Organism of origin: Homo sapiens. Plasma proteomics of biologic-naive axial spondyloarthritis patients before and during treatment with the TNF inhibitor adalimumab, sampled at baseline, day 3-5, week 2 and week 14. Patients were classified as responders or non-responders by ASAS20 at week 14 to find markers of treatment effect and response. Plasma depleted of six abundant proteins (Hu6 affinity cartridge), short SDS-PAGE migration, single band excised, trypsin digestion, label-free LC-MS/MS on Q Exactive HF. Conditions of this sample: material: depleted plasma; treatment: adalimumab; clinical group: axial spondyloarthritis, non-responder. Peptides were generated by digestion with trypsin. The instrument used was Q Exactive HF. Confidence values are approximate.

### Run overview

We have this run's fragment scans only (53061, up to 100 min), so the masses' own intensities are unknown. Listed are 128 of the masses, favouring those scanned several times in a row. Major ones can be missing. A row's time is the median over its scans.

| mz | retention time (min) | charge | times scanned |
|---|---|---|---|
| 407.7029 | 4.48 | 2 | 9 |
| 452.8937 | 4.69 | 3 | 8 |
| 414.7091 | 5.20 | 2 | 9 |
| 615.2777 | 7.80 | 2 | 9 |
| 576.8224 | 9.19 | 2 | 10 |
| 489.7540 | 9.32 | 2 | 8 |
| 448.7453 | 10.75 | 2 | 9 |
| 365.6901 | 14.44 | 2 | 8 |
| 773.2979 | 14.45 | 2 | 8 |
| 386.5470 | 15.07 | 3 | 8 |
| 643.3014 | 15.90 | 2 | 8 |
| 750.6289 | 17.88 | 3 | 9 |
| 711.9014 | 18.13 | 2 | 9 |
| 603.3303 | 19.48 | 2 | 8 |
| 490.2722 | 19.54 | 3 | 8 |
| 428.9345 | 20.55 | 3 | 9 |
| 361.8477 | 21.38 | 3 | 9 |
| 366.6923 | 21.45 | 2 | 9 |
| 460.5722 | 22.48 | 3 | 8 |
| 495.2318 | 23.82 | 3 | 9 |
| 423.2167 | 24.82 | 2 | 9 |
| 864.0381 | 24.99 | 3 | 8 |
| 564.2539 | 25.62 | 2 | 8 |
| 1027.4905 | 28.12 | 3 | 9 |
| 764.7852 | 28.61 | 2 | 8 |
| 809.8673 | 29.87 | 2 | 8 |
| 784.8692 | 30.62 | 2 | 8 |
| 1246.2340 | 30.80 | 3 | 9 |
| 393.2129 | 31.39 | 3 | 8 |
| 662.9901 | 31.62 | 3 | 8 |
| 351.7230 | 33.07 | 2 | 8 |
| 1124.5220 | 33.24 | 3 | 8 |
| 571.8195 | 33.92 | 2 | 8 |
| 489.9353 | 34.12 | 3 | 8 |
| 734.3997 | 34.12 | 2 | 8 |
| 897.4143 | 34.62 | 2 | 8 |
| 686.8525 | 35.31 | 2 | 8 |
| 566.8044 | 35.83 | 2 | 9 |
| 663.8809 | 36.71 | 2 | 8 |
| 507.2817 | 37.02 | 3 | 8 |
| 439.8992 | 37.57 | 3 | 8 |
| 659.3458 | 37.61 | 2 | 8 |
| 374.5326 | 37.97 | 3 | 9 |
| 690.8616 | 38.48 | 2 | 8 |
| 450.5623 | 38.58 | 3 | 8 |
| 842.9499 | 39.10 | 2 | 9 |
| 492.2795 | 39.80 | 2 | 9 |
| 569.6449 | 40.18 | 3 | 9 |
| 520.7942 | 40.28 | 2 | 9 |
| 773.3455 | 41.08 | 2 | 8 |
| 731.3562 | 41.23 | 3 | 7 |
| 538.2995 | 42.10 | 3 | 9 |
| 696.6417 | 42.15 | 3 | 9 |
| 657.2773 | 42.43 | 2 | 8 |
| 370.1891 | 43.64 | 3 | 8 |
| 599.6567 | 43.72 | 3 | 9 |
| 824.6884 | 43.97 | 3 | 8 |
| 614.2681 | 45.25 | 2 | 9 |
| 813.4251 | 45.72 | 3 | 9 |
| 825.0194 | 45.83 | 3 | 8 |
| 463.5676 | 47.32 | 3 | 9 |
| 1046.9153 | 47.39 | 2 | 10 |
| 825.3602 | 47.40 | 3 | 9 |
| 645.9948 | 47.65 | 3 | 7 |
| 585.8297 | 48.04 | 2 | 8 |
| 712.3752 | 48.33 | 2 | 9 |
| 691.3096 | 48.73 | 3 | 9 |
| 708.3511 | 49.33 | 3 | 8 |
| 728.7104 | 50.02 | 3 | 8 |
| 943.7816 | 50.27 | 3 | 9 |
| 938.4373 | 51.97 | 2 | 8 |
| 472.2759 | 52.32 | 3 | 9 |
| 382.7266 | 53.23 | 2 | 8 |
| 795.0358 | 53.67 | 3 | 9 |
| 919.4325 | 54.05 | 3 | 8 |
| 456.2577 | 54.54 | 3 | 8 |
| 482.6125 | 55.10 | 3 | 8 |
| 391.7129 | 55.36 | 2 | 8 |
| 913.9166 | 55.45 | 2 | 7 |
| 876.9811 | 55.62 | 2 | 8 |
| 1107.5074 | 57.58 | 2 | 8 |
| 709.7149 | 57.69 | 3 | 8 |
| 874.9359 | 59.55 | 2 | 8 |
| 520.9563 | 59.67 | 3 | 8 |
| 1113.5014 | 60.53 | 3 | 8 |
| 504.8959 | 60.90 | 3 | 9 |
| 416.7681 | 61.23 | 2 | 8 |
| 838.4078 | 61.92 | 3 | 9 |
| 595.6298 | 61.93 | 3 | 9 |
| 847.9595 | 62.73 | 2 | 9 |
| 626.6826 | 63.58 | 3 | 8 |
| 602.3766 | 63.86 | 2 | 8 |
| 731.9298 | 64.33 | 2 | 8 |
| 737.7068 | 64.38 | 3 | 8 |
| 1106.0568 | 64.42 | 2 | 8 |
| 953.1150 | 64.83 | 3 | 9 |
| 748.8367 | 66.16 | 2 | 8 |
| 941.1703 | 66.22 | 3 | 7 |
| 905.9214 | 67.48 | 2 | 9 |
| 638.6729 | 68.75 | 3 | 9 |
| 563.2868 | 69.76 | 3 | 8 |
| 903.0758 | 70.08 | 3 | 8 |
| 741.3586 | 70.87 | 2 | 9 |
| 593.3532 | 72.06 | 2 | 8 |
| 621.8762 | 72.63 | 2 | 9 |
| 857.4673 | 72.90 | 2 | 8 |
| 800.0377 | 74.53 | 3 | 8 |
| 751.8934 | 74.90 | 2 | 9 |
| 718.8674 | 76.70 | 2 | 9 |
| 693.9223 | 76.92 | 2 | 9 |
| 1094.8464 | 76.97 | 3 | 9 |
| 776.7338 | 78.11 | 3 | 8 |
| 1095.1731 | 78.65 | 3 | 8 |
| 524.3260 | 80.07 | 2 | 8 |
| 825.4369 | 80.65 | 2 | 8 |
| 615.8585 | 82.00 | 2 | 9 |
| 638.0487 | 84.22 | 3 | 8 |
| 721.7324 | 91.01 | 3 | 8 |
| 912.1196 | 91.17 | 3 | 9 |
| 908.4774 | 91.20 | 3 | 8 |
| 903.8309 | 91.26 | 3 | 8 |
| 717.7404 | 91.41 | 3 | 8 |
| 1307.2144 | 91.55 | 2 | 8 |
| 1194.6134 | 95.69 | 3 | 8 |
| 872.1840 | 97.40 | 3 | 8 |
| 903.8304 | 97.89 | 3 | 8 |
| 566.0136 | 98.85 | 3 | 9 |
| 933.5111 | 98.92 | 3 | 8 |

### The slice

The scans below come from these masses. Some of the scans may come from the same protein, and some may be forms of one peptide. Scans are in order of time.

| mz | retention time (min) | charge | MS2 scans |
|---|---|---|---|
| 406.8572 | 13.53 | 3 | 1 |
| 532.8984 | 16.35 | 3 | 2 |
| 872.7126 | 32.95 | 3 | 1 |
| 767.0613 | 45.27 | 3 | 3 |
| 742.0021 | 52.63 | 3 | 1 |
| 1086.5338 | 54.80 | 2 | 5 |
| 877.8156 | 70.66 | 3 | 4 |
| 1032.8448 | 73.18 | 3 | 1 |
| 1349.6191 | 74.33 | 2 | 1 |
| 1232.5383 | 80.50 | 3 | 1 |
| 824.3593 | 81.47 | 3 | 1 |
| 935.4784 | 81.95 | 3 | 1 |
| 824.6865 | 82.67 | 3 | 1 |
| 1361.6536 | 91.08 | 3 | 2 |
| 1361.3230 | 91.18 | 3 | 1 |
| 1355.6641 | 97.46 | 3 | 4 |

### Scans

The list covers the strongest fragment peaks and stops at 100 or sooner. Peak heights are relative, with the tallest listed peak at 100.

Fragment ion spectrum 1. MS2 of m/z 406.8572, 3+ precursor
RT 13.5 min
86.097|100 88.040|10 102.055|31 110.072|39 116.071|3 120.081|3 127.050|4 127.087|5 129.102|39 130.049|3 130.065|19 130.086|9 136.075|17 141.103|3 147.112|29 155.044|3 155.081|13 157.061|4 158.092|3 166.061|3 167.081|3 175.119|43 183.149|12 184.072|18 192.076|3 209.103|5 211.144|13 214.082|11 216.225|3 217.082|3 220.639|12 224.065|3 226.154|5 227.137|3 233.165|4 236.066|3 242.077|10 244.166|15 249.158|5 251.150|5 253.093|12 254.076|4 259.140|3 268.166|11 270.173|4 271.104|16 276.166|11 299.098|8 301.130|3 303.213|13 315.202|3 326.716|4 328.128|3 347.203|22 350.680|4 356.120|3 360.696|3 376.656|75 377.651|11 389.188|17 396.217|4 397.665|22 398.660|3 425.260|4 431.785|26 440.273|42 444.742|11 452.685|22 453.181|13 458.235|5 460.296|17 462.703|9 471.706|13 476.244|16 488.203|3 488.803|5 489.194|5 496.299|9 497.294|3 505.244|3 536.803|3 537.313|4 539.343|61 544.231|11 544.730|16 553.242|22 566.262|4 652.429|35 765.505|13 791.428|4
Peptide matches:
#1 IYHSHIDAPK + a calcium ion in place of two protons (+37.947 Da) (site open) (fairly high, 90%)
Source protein: Ceruloplasmin (CP, P00450)
Explained peaks:
* 86.097 = Imm-L/I
* 110.072 = Imm-H
* 129.102 = y1-H2O
* 147.112 = y1
* 553.242 = y9^2
* 452.685 = b7^2
* 136.075 = Imm-Y
* 544.730 = y9-NH3^2
* 244.166 = y2
* 471.706 = y8^2
* 544.231 = y9-H2O^2
* 462.703 = y8-H2O^2
* 130.086 = y1-NH3
* 249.158 = a2
* 226.154 = y2-H2O
* 259.140 = b2-H2O
* 315.202 = y3
* 227.137 = y2-NH3
* 488.203 = b8^2

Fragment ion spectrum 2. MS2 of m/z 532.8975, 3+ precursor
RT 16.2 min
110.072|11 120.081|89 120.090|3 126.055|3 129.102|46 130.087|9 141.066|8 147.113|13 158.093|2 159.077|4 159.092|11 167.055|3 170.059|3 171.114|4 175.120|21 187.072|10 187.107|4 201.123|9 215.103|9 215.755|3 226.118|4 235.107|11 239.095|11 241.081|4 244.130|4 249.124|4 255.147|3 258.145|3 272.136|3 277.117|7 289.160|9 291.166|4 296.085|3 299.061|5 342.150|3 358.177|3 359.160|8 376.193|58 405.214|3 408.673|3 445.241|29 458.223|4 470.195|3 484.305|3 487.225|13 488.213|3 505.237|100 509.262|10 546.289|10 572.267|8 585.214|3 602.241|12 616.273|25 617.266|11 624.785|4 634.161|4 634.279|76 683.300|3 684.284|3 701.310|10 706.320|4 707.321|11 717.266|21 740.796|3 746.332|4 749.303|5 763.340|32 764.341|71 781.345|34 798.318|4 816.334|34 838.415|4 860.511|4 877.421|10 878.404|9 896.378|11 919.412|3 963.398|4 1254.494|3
Peptide matches:
#1 VDKDNEDFQ(deam)ESNR (high, 99%)
Source protein: Ceruloplasmin (CP, P00450)
Explained peaks:
* 505.237 = y4
* 120.081 = Imm-F
* 634.279 = y5
* 376.193 = y3
* 816.334 = b7
* 781.345 = y6
* 763.340 = y6-H2O
* 616.273 = y5-H2O
* 175.120 = y1
* 487.225 = y4-H2O
* 602.241 = b10-H2O^2
* 896.378 = y7
* 701.310 = b6
* 215.103 = b2
* 289.160 = y2
* 572.267 = b5
* 359.160 = y3-NH3
* 277.117 = FQ(deam) internal
* 749.303 = y12^2
* 458.223 = b4
* 798.318 = b7-H2O
* 187.107 = a2
* 963.398 = b8
* 249.124 = FQ(deam)-CO internal
* 244.130 = DK internal
* 684.284 = b6-NH3
* 408.673 = b7^2
* 740.796 = y12-NH3^2
* 488.213 = y4-NH3
* 342.150 = b6-H2O^2
* 683.300 = b6-H2O
* 358.177 = y3-H2O
* 1254.494 = y10
* 272.136 = y2-NH3
* 158.093 = y1-NH3

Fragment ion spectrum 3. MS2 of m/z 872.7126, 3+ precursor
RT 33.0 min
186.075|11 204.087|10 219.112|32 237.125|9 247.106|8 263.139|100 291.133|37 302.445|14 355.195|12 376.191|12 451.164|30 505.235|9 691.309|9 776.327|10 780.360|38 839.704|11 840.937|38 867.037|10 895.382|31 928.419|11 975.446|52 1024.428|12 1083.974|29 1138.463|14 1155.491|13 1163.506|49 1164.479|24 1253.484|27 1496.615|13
Peptide matches:
#1 (+26)-TYC(cam)SEPEKVDKDNEDFQESNR (fairly high, 85%)
Source protein: Ceruloplasmin (CP, P00450)
Explained peaks:
* 263.139 = a2
* 975.446 = y16^2
* 1163.506 = y19^2
* 780.360 = y6
* 291.133 = b2
* 895.382 = y7
* 451.164 = b3
* 1253.484 = y10
* 1164.479 = b19^2
* 1138.463 = y9
* 1155.491 = b19-H2O^2
* 1496.615 = y12
* 1024.428 = y8
* 355.195 = PEK internal
* 376.191 = y3
* 867.037 = precursor-NH3^3
* 691.309 = y11^2
* 505.235 = y4

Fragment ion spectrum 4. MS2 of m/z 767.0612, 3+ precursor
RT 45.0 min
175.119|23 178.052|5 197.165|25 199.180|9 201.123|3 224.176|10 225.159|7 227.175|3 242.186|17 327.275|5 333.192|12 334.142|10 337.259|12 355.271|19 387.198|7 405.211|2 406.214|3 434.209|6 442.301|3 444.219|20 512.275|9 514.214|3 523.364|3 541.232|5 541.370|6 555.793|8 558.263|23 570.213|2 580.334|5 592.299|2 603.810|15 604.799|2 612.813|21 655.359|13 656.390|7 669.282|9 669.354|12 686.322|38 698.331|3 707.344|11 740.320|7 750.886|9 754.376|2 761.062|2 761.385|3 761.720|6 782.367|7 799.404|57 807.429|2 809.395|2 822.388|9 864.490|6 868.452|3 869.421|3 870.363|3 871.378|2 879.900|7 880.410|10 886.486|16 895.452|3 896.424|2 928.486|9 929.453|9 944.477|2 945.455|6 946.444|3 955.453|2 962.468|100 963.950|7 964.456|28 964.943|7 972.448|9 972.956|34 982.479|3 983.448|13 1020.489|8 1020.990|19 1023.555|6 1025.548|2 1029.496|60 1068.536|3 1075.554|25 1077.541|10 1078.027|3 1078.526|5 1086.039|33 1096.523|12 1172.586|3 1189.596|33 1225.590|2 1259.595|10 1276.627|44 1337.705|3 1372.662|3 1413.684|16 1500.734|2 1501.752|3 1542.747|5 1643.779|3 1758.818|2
Peptide matches:
#1 KLISVDTEHSNIYLQNGPDR (high, 99%)
Source protein: Ceruloplasmin (CP, P00450)
Explained peaks:
* 962.468 = y8
* 1029.496 = y18^2
* 799.404 = y7
* 1276.627 = y11
* 686.322 = y6
* 972.956 = y17^2
* 1086.039 = y19^2
* 1189.596 = y10
* 1075.554 = y9
* 175.119 = y1
* 558.263 = y5
* 612.813 = b11^2
* 444.219 = y4
* 1020.990 = y18-NH3^2
* 355.271 = b3
* 242.186 = b2
* 1413.684 = y12
* 886.486 = b8
* 603.810 = b11-H2O^2
* 337.259 = b3-H2O
* 669.354 = b12^2
* 707.344 = y12^2
* 1259.595 = y11-NH3
* 224.176 = b2-H2O
* 928.486 = b16^2
* 512.275 = b9^2
* 199.180 = LI-CO internal
* 750.886 = b13^2
* 822.388 = y14^2
* 1020.489 = y18-H2O^2
* 555.793 = b10^2
* 225.159 = b2-NH3
* 963.950 = y17-H2O^2
* 387.198 = y3
* 879.900 = y15^2
* 541.370 = b5
* 1023.555 = b9
* 761.720 = precursor-NH3^3 isotope
* 541.232 = y5-NH3
* 327.275 = a3
* 1643.779 = y14
* 761.385 = precursor-NH3^3
* 201.123 = IS internal
* 227.175 = LI internal
* 442.301 = b4
* 523.364 = b5-H2O
* 1337.705 = b12
* 405.211 = YLQ internal
* 807.429 = b14^2
* 1758.818 = y15
* 761.062 = precursor-H2O^3

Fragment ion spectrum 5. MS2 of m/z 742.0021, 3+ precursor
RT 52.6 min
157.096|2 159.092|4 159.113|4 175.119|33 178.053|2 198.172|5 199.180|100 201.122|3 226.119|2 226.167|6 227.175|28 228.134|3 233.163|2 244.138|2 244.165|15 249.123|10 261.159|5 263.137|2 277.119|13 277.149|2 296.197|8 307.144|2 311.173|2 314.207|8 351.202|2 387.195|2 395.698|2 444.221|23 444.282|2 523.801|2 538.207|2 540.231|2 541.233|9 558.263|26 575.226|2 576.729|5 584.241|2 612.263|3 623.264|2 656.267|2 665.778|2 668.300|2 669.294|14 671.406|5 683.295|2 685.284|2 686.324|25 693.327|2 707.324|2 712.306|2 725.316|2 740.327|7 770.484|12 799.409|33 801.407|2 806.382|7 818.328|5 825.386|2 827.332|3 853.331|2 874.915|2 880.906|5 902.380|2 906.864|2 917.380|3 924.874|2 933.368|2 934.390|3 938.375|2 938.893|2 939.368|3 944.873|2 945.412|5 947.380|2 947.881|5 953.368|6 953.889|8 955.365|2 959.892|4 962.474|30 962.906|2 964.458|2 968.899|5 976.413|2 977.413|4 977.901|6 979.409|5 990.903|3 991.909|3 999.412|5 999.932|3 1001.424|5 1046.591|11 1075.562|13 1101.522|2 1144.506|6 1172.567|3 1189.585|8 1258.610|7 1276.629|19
Compared with scan 4, this peptide measures about 75.18 Da lighter. Recurring here: scan 4's y4, y5, y6, y7, y8, y9, y10 and y11. Moved by the same mass, divided by the ion's charge: scan 4's b11^2 to 575.226 (b10^2 here).
Peptide matches:
#1 LISVDTEHSNIYLQNGPDR with an iron(III) ion in place of three protons (+52.911 Da); the site is not settled (fairly high, 90%)
Source protein: Ceruloplasmin (CP, P00450)
Explained peaks:
* 199.180 = a2
* 799.409 = y7
* 175.119 = y1
* 962.474 = y8
* 227.175 = b2
* 558.263 = y5
* 686.324 = y6
* 444.221 = y4
* 1276.629 = y11
* 669.294 = y6-NH3
* 1075.562 = y9
* 541.233 = y5-NH3
* 296.197 = b3-H2O
* 1189.585 = y10
* 314.207 = b3
* 1258.610 = y11-H2O
* 999.412 = y17^2
* 1172.567 = y10-NH3
* 201.122 = IS internal
* 228.134 = NI internal
* 990.903 = y17-NH3^2
* 947.380 = y16-NH3^2
* 387.195 = y3
* 575.226 = b10^2

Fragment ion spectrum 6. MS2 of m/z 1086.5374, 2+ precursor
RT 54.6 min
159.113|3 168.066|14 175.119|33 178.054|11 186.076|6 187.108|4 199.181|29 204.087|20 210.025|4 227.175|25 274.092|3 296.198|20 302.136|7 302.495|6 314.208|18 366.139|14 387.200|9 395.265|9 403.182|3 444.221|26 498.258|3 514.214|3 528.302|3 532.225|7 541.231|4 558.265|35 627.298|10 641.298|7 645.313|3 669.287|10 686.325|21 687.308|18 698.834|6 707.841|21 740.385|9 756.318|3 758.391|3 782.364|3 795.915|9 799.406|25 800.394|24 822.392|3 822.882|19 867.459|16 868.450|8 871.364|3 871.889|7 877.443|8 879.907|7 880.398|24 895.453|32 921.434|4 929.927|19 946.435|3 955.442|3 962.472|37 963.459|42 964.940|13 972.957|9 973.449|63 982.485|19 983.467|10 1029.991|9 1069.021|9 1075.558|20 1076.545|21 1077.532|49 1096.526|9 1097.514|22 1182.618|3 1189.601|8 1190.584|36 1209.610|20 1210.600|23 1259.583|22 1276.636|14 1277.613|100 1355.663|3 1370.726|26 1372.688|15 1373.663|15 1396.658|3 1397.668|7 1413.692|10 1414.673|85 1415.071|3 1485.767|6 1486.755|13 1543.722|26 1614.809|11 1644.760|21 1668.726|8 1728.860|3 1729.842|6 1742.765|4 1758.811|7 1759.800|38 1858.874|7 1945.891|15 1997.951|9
Relative to scan 5, this peptide measures about 51.92 Da lighter. The peaks in common include scan 5's b2, b3, y1, y3, y4 and y5. Shifted by that mass, divided by the ion's charge: that scan's y17^2 to 973.449.
Peptide matches:
#1 LISVDTEHSNIYLQ(deam)NGPDR (low, 50%)
#2 LISVDTEHSN(deam)IYLQNGPDR (low, 45%)
Too few site-determining ions to place the modification firmly.
Source protein: Ceruloplasmin (CP, P00450)
Explained peaks (top candidate):
* 1277.613 = y11
* 1414.673 = y12
* 973.449 = y17^2
* 1077.532 = precursor-H2O^2
* 963.459 = y8
* 1759.800 = y15
* 1190.584 = y10
* 558.265 = y5
* 175.119 = y1
* 895.453 = b8
* 199.181 = a2
* 1543.722 = y13
* 444.221 = y4
* 227.175 = b2
* 800.394 = y7
* 880.398 = y15^2
* 1644.760 = y14
* 707.841 = y12^2
* 1076.545 = y9
* 1209.610 = b11
* 296.198 = b3-H2O
* 822.882 = y14^2
* 982.485 = b9
* 929.927 = y16^2
* 314.208 = b3
* 687.308 = y6
* 867.459 = a8
* 1945.891 = y17
* 1372.688 = b12
* 964.940 = y17-NH3^2
* 1614.809 = b14
* 669.287 = y6-H2O
* 1029.991 = y18^2
* 395.265 = b4-H2O
* 740.385 = b7-H2O
* 387.200 = y3
* 1997.951 = b18
* 1096.526 = b10
* 877.443 = b8-H2O
* 302.136 = SVD internal
* 871.889 = y15-NH3^2
* 1858.874 = y16
* 1485.767 = b13
* 698.834 = y12-H2O^2
* 187.108 = SV internal
* 541.231 = y5-NH3
* 921.434 = y16-NH3^2
* 1742.765 = y15-NH3
* 403.182 = SVDT internal
* 1396.658 = y12-H2O
* 758.391 = b7
* 159.113 = SV-CO internal
* 946.435 = y8-NH3
* 528.302 = b5
* 1728.860 = b15
* 1355.663 = b12-NH3

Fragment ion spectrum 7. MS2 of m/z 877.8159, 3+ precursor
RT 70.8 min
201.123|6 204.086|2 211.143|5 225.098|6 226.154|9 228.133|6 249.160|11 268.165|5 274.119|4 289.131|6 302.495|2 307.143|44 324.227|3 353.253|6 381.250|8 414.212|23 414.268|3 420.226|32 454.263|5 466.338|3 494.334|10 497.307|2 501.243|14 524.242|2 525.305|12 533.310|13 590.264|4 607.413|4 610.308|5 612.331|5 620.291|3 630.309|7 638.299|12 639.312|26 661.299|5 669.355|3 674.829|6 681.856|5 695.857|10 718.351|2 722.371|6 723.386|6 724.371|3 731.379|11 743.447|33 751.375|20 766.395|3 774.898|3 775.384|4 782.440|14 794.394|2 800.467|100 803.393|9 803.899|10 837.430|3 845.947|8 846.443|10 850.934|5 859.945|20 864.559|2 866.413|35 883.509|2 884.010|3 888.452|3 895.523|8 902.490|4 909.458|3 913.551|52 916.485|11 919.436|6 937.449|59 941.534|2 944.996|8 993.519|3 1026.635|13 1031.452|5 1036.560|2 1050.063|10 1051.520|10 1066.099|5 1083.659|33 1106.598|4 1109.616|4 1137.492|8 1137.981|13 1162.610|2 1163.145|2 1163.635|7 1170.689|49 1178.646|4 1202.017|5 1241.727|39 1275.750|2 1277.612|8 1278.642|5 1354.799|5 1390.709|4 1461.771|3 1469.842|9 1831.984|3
Peptide matches:
#1 IYHSHIDAPKDIASGLIGPLIIC(cam)K (high, 99%)
Source protein: Ceruloplasmin (CP, P00450)
Explained peaks:
* 800.467 = y7
* 937.449 = b8
* 913.551 = y8
* 1170.689 = y11
* 307.143 = y2
* 1241.727 = y12
* 866.413 = b7
* 743.447 = y6
* 1083.659 = y10
* 420.226 = y3
* 639.312 = b11^2
* 414.212 = b3
* 751.375 = b6
* 859.945 = b16^2
* 501.243 = b4
* 533.310 = y4
* 1026.635 = y9
* 525.305 = PKDIA internal
* 638.299 = b5
* 916.485 = b17^2
* 731.379 = b13^2
* 249.160 = a2
* 1050.063 = b20^2
* 803.899 = b15^2 isotope
* 695.857 = b12^2
* 803.393 = b15^2
* 1469.842 = y14
* 226.154 = PK internal
* 944.996 = b18^2
* 381.250 = LIGP internal
* 1277.612 = b11
* 630.309 = b11-H2O^2
* 723.386 = a6
* 919.436 = b8-H2O
* 722.371 = b13-H2O^2
* 225.098 = HS internal
* 289.131 = y2-H2O
* 610.308 = a5
* 612.331 = PKDIAS internal
* 1354.799 = y13
* 1066.099 = y20^2
* 454.263 = PKDI internal
* 850.934 = b16-H2O^2
* 268.165 = IGP internal
* 211.143 = PL internal
* 1106.598 = b21^2
* 274.119 = IC(cam) internal
* 1390.709 = b12
* 1109.616 = y21^2
* 774.898 = b14^2
* 1831.984 = b17
* 324.227 = PLI internal
* 620.291 = b5-H2O
* 909.458 = a8
* 884.010 = y17^2 isotope
* 993.519 = b19^2
* 794.394 = b15-H2O^2
* 1162.610 = b10
* 1163.145 = b22^2
* 883.509 = y17^2

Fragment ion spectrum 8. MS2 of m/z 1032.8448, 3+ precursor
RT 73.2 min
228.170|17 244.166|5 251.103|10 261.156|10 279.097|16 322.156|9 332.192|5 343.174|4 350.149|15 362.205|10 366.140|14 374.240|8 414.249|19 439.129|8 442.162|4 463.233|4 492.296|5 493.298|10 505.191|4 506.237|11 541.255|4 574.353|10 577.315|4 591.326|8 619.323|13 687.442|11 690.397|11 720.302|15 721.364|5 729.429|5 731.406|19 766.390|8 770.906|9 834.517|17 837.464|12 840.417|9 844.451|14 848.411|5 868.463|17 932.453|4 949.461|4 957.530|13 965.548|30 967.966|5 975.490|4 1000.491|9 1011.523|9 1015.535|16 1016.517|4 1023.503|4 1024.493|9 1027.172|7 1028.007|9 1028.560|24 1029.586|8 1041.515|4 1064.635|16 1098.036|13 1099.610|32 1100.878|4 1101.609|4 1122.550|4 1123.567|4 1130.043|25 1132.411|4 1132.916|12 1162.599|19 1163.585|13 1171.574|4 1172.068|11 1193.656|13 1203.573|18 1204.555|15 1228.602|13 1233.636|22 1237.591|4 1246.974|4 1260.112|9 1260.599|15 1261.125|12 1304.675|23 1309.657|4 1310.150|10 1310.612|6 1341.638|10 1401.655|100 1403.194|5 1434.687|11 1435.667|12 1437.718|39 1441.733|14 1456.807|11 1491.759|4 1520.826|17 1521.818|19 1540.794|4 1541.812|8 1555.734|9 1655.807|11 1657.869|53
Peptide matches:
#1 VKWYLFGM(ox)GNEVDVHAAFFHGQALTNK picked at isotope +1 (high, 99%)
Source protein: Ceruloplasmin (CP, P00450)
Explained peaks:
* 1130.043 = y21^2
* 1304.675 = y12
* 1233.636 = y11
* 731.406 = y7
* 414.249 = b3
* 1162.599 = y10
* 1203.573 = y22^2
* 228.170 = b2
* 868.463 = y8
* 1015.535 = y9
* 1441.733 = y13
* 1098.036 = y21-CH4SO^2
* 837.464 = b6
* 1434.687 = y25^2
* 1172.068 = y22-CH4SO^2 isotope
* 690.397 = b5
* 1655.807 = y15
* 261.156 = y2
* 362.205 = y3
* 1341.638 = b11
* 1028.007 = y19^2
* 770.906 = y14^2
* 1024.493 = b8-NH3
* 1555.734 = b13
* 1260.112 = y23^2
* 591.326 = KWYL internal
* 721.364 = y13^2
* 1171.574 = y22-CH4SO^2
* 463.233 = WYL internal
* 1540.794 = y14
* 1041.515 = b8
* 577.315 = b4
* 541.255 = b9-NH3^2
* 1023.503 = b8-H2O

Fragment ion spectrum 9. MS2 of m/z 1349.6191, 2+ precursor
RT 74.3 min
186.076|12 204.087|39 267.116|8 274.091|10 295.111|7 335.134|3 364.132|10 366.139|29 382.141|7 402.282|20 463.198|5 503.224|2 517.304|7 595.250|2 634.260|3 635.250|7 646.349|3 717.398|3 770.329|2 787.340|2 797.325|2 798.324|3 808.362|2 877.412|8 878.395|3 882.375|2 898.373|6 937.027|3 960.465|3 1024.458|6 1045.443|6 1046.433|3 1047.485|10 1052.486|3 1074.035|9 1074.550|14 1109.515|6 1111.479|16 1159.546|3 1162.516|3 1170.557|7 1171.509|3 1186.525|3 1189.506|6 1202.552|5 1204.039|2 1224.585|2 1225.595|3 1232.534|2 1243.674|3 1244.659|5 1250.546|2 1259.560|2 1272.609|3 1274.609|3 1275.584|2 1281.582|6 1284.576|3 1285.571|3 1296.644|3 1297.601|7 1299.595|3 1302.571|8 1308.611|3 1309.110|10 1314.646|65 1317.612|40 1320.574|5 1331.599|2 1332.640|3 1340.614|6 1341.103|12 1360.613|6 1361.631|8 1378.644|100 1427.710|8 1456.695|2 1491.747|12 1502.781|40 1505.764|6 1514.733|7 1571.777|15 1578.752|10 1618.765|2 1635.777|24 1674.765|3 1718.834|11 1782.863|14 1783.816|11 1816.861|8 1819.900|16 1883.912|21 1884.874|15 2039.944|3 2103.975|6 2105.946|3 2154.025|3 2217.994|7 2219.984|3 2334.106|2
Peptide matches:
#1 MYSVNGYTFGSLPGLSM(ox)C(cam)AEDRVK (high, 99%)
Source protein: Ceruloplasmin (CP, P00450)
Explained peaks:
* 1378.644 = y12
* 1314.646 = y12-CH4SO
* 1317.612 = precursor-CH4SO^2
* 1635.777 = y15
* 1883.912 = y17
* 402.282 = y3
* 1819.900 = y17-CH4SO
* 1111.479 = y9
* 1571.777 = y15-CH4SO
* 1782.863 = y16
* 1341.103 = precursor-NH3^2
* 1491.747 = y13
* 1047.485 = y9-CH4SO
* 364.132 = b3-H2O
* 1578.752 = y14
* 877.412 = y7
* 1361.631 = y12-NH3
* 267.116 = a2
* 1302.571 = b12-H2O
* 635.250 = b6-NH3
* 382.141 = b3
* 517.304 = y4
* 1170.557 = y22-CH4SO^2
* 2217.994 = y20
* 295.111 = b2
* 1189.506 = b11-H2O
* 1340.614 = precursor-H2O^2
* 2103.975 = y19
* 1281.582 = y11
* 1360.613 = y12-H2O
* 898.373 = b8-H2O
* 1109.515 = y20^2
* 1024.458 = y8
* 1045.443 = b9-H2O
* 1320.574 = b12
* 463.198 = b4-H2O
* 1202.552 = y22^2
* 798.324 = b7-NH3
* 2154.025 = y20-CH4SO
* 634.260 = b6-H2O
* 1052.486 = y19^2
* 646.349 = y5
* 335.134 = NGY internal
* 1225.595 = y10 isotope
* 1046.433 = b9-NH3
* 1674.765 = b16
* 717.398 = y6
* 1618.765 = y15-NH3
* 797.325 = b7-H2O
* 595.250 = b5
* 1224.585 = y10
* 1275.584 = y23-NH3^2

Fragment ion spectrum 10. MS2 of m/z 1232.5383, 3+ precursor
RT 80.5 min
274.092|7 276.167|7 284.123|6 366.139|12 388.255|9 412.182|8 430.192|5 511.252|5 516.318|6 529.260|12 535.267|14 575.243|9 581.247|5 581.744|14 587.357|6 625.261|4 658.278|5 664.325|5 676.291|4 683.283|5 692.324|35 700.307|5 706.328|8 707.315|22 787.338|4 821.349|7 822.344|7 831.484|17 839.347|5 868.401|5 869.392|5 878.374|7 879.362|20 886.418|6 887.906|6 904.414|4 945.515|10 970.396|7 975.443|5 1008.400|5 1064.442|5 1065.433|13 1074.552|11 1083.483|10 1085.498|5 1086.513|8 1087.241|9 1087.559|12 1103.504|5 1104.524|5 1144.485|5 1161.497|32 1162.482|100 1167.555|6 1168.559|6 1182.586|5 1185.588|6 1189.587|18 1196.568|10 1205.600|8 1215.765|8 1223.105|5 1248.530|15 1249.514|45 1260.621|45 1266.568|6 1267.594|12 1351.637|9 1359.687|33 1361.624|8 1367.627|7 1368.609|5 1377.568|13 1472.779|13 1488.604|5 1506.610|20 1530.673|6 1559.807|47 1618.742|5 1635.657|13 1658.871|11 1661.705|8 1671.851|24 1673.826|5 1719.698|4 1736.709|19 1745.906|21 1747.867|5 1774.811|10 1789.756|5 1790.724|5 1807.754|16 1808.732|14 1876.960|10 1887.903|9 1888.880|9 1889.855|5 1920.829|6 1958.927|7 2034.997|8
Peptide matches:
#1 ADDKVYPGEQYTYMLLATEEQSPGEGDGN(deam)C(cam)VTR picked at isotope +1 (fairly high, 90%)
Source protein: Ceruloplasmin (CP, P00450)
Explained peaks:
* 1162.482 = y11
* 1249.514 = y12
* 692.324 = b6
* 707.315 = y6
* 879.362 = y8
* 1506.610 = y14
* 1736.709 = y16
* 1807.754 = y17
* 535.267 = y4
* 581.744 = y11^2
* 1377.568 = y13
* 1065.433 = y10
* 1635.657 = y15
* 529.260 = b5
* 1774.811 = b15
* 1887.903 = b16
* 412.182 = b4-H2O
* 1661.705 = b14
* 822.344 = y7
* 1367.627 = b12
* 1958.927 = b17
* 276.167 = y2
* 284.123 = PGE internal
* 1920.829 = y18
* 1530.673 = b13
* 887.906 = b15^2
* 1266.568 = b11
* 511.252 = b5-H2O
* 1103.504 = b10
* 1008.400 = y9
* 975.443 = b9
* 430.192 = b4
* 1488.604 = y14-H2O
* 1085.498 = b10-H2O
* 1790.724 = y17-NH3
* 676.291 = PGEQYT internal
* 1719.698 = y16-NH3
* 625.261 = y12^2

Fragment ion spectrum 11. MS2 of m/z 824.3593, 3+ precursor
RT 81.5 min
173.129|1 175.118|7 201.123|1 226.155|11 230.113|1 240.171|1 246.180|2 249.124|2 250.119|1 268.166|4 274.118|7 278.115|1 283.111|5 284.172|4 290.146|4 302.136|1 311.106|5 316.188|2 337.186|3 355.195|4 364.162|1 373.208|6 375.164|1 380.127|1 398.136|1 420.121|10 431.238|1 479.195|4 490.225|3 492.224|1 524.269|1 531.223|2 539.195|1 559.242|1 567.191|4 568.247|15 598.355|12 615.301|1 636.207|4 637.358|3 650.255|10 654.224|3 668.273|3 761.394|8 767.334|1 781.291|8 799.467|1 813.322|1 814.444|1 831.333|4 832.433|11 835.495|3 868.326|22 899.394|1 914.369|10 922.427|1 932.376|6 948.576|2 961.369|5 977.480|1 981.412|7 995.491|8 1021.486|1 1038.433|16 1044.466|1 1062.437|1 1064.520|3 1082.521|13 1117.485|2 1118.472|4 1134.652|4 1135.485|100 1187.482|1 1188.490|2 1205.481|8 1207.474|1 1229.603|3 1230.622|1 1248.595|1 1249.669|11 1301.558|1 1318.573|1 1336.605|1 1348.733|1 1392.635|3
Compared with scan 9, this peptide measures about 227.17 Da lighter. Shifted by that mass: scan 9's y3 to 175.118 (y1 here), y6 to 490.225 (y4 here), y7 to 650.255 (y5 here).
Peptide matches:
#1 M(ox)YSVNGYTFGSLPGLSMC(cam)AEDR (high, 99%)
Source protein: Ceruloplasmin (CP, P00450)
Explained peaks:
* 1135.485 = y10
* 868.326 = y7
* 1038.433 = y9
* 568.247 = y10^2
* 914.369 = b8-H2O
* 650.255 = y5
* 781.291 = y6
* 1205.481 = b11-H2O
* 175.118 = y1
* 981.412 = y8
* 932.376 = b8
* 311.106 = b2
* 283.111 = a2
* 355.195 = GSLP internal
* 831.333 = b7
* 290.146 = y2
* 1118.472 = b10-H2O
* 268.166 = LPG internal
* 479.195 = b4-H2O
* 668.273 = b6
* 490.225 = y4
* 1392.635 = y13
* 249.124 = TF internal
* 1117.485 = y10-H2O
* 201.123 = SL internal
* 173.129 = SL-CO internal
* 380.127 = b3-H2O
* 1318.573 = b12-H2O
* 1062.437 = b9-NH3
* 398.136 = b3
* 559.242 = y10-H2O^2
* 767.334 = b7-CH4SO
* 813.322 = b7-H2O

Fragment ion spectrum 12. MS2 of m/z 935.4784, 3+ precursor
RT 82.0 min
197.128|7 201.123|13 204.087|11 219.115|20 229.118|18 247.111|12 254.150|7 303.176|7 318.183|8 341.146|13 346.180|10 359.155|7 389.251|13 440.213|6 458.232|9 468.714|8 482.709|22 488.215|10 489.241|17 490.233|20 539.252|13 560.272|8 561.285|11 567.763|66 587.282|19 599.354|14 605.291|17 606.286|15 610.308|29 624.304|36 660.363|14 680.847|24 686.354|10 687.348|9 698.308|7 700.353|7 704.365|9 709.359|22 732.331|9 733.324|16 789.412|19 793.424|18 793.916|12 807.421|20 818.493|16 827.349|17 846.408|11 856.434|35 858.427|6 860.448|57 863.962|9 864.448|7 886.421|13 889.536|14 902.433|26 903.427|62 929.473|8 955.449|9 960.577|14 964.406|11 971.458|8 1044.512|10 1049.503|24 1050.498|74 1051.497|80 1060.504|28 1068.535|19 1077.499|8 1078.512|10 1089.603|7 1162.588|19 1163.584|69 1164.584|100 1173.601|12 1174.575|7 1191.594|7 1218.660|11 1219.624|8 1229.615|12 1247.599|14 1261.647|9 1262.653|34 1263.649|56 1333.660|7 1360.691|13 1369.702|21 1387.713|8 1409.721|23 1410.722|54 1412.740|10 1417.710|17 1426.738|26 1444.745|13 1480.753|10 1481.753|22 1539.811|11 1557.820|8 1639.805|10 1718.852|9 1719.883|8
Peptide matches:
#1 ERGPEEEHLGILGPVIW(diox)AEVGDTIR (fairly high, 90%)
Source protein: Ceruloplasmin (CP, P00450)
Explained peaks:
* 567.763 = b10^2
* 860.448 = y8
* 624.304 = b11^2
* 1060.504 = y9-H2O
* 1426.738 = y13-H2O
* 680.847 = b12^2
* 1049.503 = a9
* 709.359 = b13^2
* 482.709 = b8^2
* 1369.702 = y12-H2O
* 807.421 = b15^2
* 789.412 = y7
* 1417.710 = b13
* 827.349 = b7
* 1247.599 = b11
* 660.363 = y6
* 341.146 = b6-NH3^2
* 539.252 = b9^2
* 1444.745 = y13
* 1360.691 = b12
* 389.251 = y3
* 1173.601 = y10-H2O
* 964.406 = b8
* 1539.811 = y14-H2O
* 1078.512 = y9
* 863.962 = b16^2
* 1557.820 = y14
* 1387.713 = y12
* 929.473 = precursor-H2O^3
* 1077.499 = b9
* 698.308 = b6
* 1191.594 = y10
* 1174.575 = y10-NH3
* 700.353 = b13-H2O^2
* 254.150 = GPV internal

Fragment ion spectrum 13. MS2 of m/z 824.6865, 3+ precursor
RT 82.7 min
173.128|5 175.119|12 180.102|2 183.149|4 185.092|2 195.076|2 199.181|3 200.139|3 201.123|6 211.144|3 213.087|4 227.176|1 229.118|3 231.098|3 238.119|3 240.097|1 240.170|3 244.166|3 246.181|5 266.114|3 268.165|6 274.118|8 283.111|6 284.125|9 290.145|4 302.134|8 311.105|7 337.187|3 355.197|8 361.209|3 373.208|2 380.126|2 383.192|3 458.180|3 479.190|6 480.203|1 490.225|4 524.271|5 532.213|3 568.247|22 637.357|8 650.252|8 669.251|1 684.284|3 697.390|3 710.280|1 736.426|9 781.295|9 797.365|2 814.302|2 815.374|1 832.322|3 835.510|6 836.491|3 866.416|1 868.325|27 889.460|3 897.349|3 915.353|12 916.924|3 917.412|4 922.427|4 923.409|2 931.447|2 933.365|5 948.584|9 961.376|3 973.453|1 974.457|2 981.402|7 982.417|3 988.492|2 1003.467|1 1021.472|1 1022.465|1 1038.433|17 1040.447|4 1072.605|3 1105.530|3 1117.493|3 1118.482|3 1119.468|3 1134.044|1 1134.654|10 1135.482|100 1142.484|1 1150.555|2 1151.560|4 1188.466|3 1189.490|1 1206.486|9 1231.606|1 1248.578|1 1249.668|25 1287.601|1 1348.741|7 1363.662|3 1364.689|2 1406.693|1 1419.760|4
Compared with scan 11, the neutral mass is about 0.98 Da heavier. Shared peaks include scan 11's y4, y5, y6, y7, y8, y9, y10 and y10^2. Moved by the same mass: that scan's b6 to 669.251, b7 to 832.322, b8 to 933.365.
Peptide matches:
#1 M(ox)YSVN(deam)GYTFGSLPGLSMC(cam)AEDR (fairly high, 95%)
Source protein: Ceruloplasmin (CP, P00450)
Explained peaks:
* 1135.482 = y10
* 868.325 = y7
* 568.247 = y10^2
* 1038.433 = y9
* 175.119 = y1
* 915.353 = b8-H2O
* 1206.486 = b11-H2O
* 781.295 = y6
* 284.125 = SVN(deam)-H2O internal
* 650.252 = y5
* 355.197 = GSLP internal
* 302.134 = SVN(deam) internal
* 311.105 = b2
* 981.402 = y8
* 201.123 = SL internal
* 268.165 = LPG internal
* 479.190 = b4-H2O
* 283.111 = a2
* 933.365 = b8
* 173.128 = SL-CO internal
* 490.225 = y4
* 290.145 = y2
* 183.149 = LP-CO internal
* 211.144 = LP internal
* 832.322 = b7
* 1117.493 = y10-H2O
* 814.302 = b7-H2O
* 380.126 = b3-H2O
* 1248.578 = y11
* 669.251 = b6

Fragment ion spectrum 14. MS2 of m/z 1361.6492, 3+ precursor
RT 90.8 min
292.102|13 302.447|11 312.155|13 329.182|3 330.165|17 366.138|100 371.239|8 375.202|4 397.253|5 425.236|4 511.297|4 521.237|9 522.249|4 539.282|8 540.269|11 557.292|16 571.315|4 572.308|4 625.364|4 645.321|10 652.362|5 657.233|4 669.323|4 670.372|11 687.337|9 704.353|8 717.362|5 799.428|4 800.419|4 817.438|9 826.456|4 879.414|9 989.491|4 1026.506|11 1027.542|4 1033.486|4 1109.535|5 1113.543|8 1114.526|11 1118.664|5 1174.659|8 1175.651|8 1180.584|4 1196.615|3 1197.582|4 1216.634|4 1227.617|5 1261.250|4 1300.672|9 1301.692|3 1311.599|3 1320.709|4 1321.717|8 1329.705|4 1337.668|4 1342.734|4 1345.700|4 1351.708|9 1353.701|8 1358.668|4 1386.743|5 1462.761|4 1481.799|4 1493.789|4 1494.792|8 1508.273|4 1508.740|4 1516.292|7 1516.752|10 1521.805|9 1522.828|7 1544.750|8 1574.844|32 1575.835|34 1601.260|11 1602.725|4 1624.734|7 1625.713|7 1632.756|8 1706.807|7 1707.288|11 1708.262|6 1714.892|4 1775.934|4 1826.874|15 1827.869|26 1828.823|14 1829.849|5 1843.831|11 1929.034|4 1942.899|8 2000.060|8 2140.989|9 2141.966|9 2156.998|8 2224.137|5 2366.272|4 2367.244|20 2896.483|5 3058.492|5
Peptide matches:
#1 IDTINLFPATLFDAYM(ox)VAQN(deam)PGEWMLSC(cam)Q(deam)NLNHLK (very low, 30%)
#2 IDTINLFPATLFDAYM(ox)VAQN(deam)PGEWMLSC(cam)QN(deam)LNHLK (very low, 20%)
#3 IDTINLFPATLFDAYM(ox)VAQN(deam)PGEWMLSC(cam)QNLN(deam)HLK (very low, 15%)
#4 IDTINLFPATLFDAYM(ox)VAQ(deam)NPGEWMLSC(cam)Q(deam)NLNHLK (very low, 10%)
Too few site-determining ions to place the modification firmly.
Source protein: Ceruloplasmin (CP, P00450), if the peptide is right
Explained peaks (top candidate):
* 1827.869 = y15
* 330.165 = b3
* 557.292 = b5
* 312.155 = b3-H2O
* 1707.288 = y29^2
* 1114.526 = y9
* 670.372 = b6
* 540.269 = b5-NH3
* 645.321 = PATLFD internal
* 817.438 = b7
* 2141.966 = y18
* 539.282 = b5-H2O
* 1544.750 = y12
* 1942.899 = y16
* 1624.734 = y28-H2O^2
* 652.362 = b6-H2O
* 397.253 = y3
* 1227.617 = y10
* 425.236 = b4-H2O
* 375.202 = NLF internal
* 799.428 = b7-H2O
* 1329.705 = b12-NH3
* 511.297 = y4
* 800.419 = b7-NH3
* 1358.668 = y11
* 329.182 = TIN internal
* 1311.599 = y22^2

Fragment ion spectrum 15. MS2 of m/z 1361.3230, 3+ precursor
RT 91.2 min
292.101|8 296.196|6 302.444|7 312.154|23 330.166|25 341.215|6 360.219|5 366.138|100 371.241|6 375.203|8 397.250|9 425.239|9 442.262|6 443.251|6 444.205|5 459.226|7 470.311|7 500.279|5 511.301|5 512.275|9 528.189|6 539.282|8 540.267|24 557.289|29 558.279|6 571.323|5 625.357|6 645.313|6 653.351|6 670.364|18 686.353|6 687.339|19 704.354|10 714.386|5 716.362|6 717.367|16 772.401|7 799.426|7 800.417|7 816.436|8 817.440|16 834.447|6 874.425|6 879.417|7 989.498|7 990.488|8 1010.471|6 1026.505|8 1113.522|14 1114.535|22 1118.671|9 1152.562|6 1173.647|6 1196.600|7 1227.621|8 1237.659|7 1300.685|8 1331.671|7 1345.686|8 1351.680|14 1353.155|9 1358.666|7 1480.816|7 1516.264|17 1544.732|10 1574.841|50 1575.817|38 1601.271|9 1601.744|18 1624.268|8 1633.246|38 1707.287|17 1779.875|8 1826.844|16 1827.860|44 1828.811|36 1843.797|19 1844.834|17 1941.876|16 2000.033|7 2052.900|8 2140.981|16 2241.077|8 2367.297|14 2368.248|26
Peptide matches:
#1 IDTINLFPATLFDAYM(ox)VAQNPGEWMLSC(cam)QNLN(deam)HLK (medium, 65%)
#2 IDTINLFPATLFDAYM(ox)VAQNPGEWMLSC(cam)Q(deam)NLNHLK (very low, 10%)
#3 IDTINLFPATLFDAYM(ox)VAQNPGEWMLSC(cam)QN(deam)LNHLK (very low, 10%)
Too few site-determining ions to place the modification firmly.
Source protein: Ceruloplasmin (CP, P00450)
Explained peaks (top candidate):
* 1827.860 = y15
* 1633.246 = y28^2
* 557.289 = b5
* 330.166 = b3
* 540.267 = b5-NH3
* 312.154 = b3-H2O
* 1114.535 = y9
* 670.364 = b6
* 1941.876 = y16
* 2140.981 = y18
* 817.440 = b7
* 1544.732 = y12
* 397.250 = y3
* 425.239 = b4-H2O
* 512.275 = y4
* 375.203 = NLF internal
* 539.282 = b5-H2O
* 1624.268 = y28-H2O^2
* 1227.621 = y10
* 2052.900 = y17-NH3
* 1358.666 = y11
* 800.417 = b7-NH3
* 799.426 = b7-H2O
* 653.351 = b6-NH3
* 341.215 = INL internal
* 1010.471 = y8-NH3
* 443.251 = b4
* 442.262 = TINL internal
* 625.357 = y5
* 444.205 = DTIN internal

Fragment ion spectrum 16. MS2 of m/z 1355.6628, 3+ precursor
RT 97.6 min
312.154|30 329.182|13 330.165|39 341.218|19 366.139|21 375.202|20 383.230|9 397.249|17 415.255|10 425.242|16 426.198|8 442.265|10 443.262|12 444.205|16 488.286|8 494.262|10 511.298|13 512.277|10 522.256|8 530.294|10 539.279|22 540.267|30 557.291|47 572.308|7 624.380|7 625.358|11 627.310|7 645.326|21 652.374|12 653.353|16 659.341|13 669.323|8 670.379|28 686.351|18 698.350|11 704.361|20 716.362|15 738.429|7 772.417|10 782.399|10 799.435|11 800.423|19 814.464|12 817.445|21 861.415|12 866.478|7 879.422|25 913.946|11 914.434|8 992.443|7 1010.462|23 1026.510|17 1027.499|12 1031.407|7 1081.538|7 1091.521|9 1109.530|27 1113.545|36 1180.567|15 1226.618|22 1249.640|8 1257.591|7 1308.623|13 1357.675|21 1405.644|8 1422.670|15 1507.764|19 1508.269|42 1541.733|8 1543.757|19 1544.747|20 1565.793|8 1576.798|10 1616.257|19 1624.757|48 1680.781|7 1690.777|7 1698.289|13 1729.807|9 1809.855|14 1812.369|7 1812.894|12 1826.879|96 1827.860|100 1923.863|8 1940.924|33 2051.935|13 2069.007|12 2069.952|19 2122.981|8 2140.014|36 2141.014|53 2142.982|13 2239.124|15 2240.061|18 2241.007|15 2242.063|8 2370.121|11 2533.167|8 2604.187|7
Peptide matches:
#1 IDTINLFPATLFDAYMVAQNPGEWMLSC(cam)QNLNHLK (high, 99%)
Source protein: Ceruloplasmin (CP, P00450)
Explained peaks:
* 1826.879 = b16
* 2141.014 = y18 isotope
* 1624.757 = y28^2
* 557.291 = b5
* 330.165 = b3
* 1113.545 = y9
* 2140.014 = y18
* 1940.924 = y16
* 312.154 = b3-H2O
* 540.267 = b5-NH3
* 670.379 = b6
* 1226.618 = y10
* 539.279 = b5-H2O
* 645.326 = PATLFD internal
* 817.445 = b7
* 1357.675 = y11
* 1544.747 = y12 isotope
* 375.202 = NLF internal
* 1543.757 = y12
* 341.218 = INL internal
* 1616.257 = y28-NH3^2
* 800.423 = b7-NH3
* 397.249 = y3
* 1026.510 = y8
* 653.353 = b6-NH3
* 444.205 = DTIN internal
* 425.242 = b4-H2O
* 2239.124 = b20
* 1809.855 = b16-NH3
* 329.182 = TIN internal
* 1698.289 = y29^2
* 511.298 = y4
* 2051.935 = y17-NH3
* 2069.007 = y17
* 652.374 = b6-H2O
* 799.435 = b7-H2O
* 2370.121 = y20
* 913.946 = y15^2
* 442.265 = TINL internal
* 530.294 = PATLF internal
* 1729.807 = y14
* 383.230 = PATL internal
* 2122.981 = y18-NH3
* 1923.863 = y16-NH3
* 488.286 = INLF internal
* 2533.167 = y21
* 738.429 = y6
* 624.380 = y5
* 866.478 = y7
* 2604.187 = y22

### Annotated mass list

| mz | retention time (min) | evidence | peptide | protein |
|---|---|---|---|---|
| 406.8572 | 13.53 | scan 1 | IYHSHIDAPK, carrying a calcium ion in place of two protons (+37.947 Da) at an undetermined site | CP |
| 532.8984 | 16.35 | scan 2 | VDKDNEDFQ(deam)ESNR | CP |
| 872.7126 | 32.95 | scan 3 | (+26)-TYC(cam)SEPEKVDKDNEDFQESNR | CP |
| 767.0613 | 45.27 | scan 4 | KLISVDTEHSNIYLQNGPDR | CP |
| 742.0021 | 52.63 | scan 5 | LISVDTEHSNIYLQNGPDR plus an iron(III) ion in place of three protons (+52.911 Da), site not determined | CP |
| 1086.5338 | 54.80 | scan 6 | LISVDTEHSNIYLQ(deam)NGPDR (site uncertain) | CP |
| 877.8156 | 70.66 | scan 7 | IYHSHIDAPKDIASGLIGPLIIC(cam)K | CP |
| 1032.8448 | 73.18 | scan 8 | VKWYLFGM(ox)GNEVDVHAAFFHGQALTNK picked at isotope +1 | CP |
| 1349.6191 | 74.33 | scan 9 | MYSVNGYTFGSLPGLSM(ox)C(cam)AEDRVK | CP |
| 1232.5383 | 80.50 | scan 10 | ADDKVYPGEQYTYMLLATEEQSPGEGDGN(deam)C(cam)VTR picked at isotope +1 | CP |
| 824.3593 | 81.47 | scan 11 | M(ox)YSVNGYTFGSLPGLSMC(cam)AEDR | CP |
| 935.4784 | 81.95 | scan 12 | ERGPEEEHLGILGPVIW(diox)AEVGDTIR | CP |
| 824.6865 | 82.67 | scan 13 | M(ox)YSVN(deam)GYTFGSLPGLSMC(cam)AEDR | CP |
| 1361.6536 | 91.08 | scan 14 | IDTINLFPATLFDAYM(ox)VAQN(deam)PGEWMLSC(cam)Q(deam)NLNHLK (only a guess) | CP, if the peptide is right |
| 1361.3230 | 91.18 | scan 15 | IDTINLFPATLFDAYM(ox)VAQNPGEWMLSC(cam)QNLN(deam)HLK (site uncertain) | CP |
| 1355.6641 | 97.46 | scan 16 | IDTINLFPATLFDAYMVAQNPGEWMLSC(cam)QNLNHLK | CP |

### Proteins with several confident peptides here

- Scans 1, 2, 3, 4, 5, 6, 7, 8, 9, 10, 11, 12, 13, 15 and 16: 12 peptides of Ceruloplasmin (CP, P00450). These scans cover residues 43-62, 145-201, 238-307, 311-345 and 438-462 of its 1065 residues. Scan 14 may belong here too.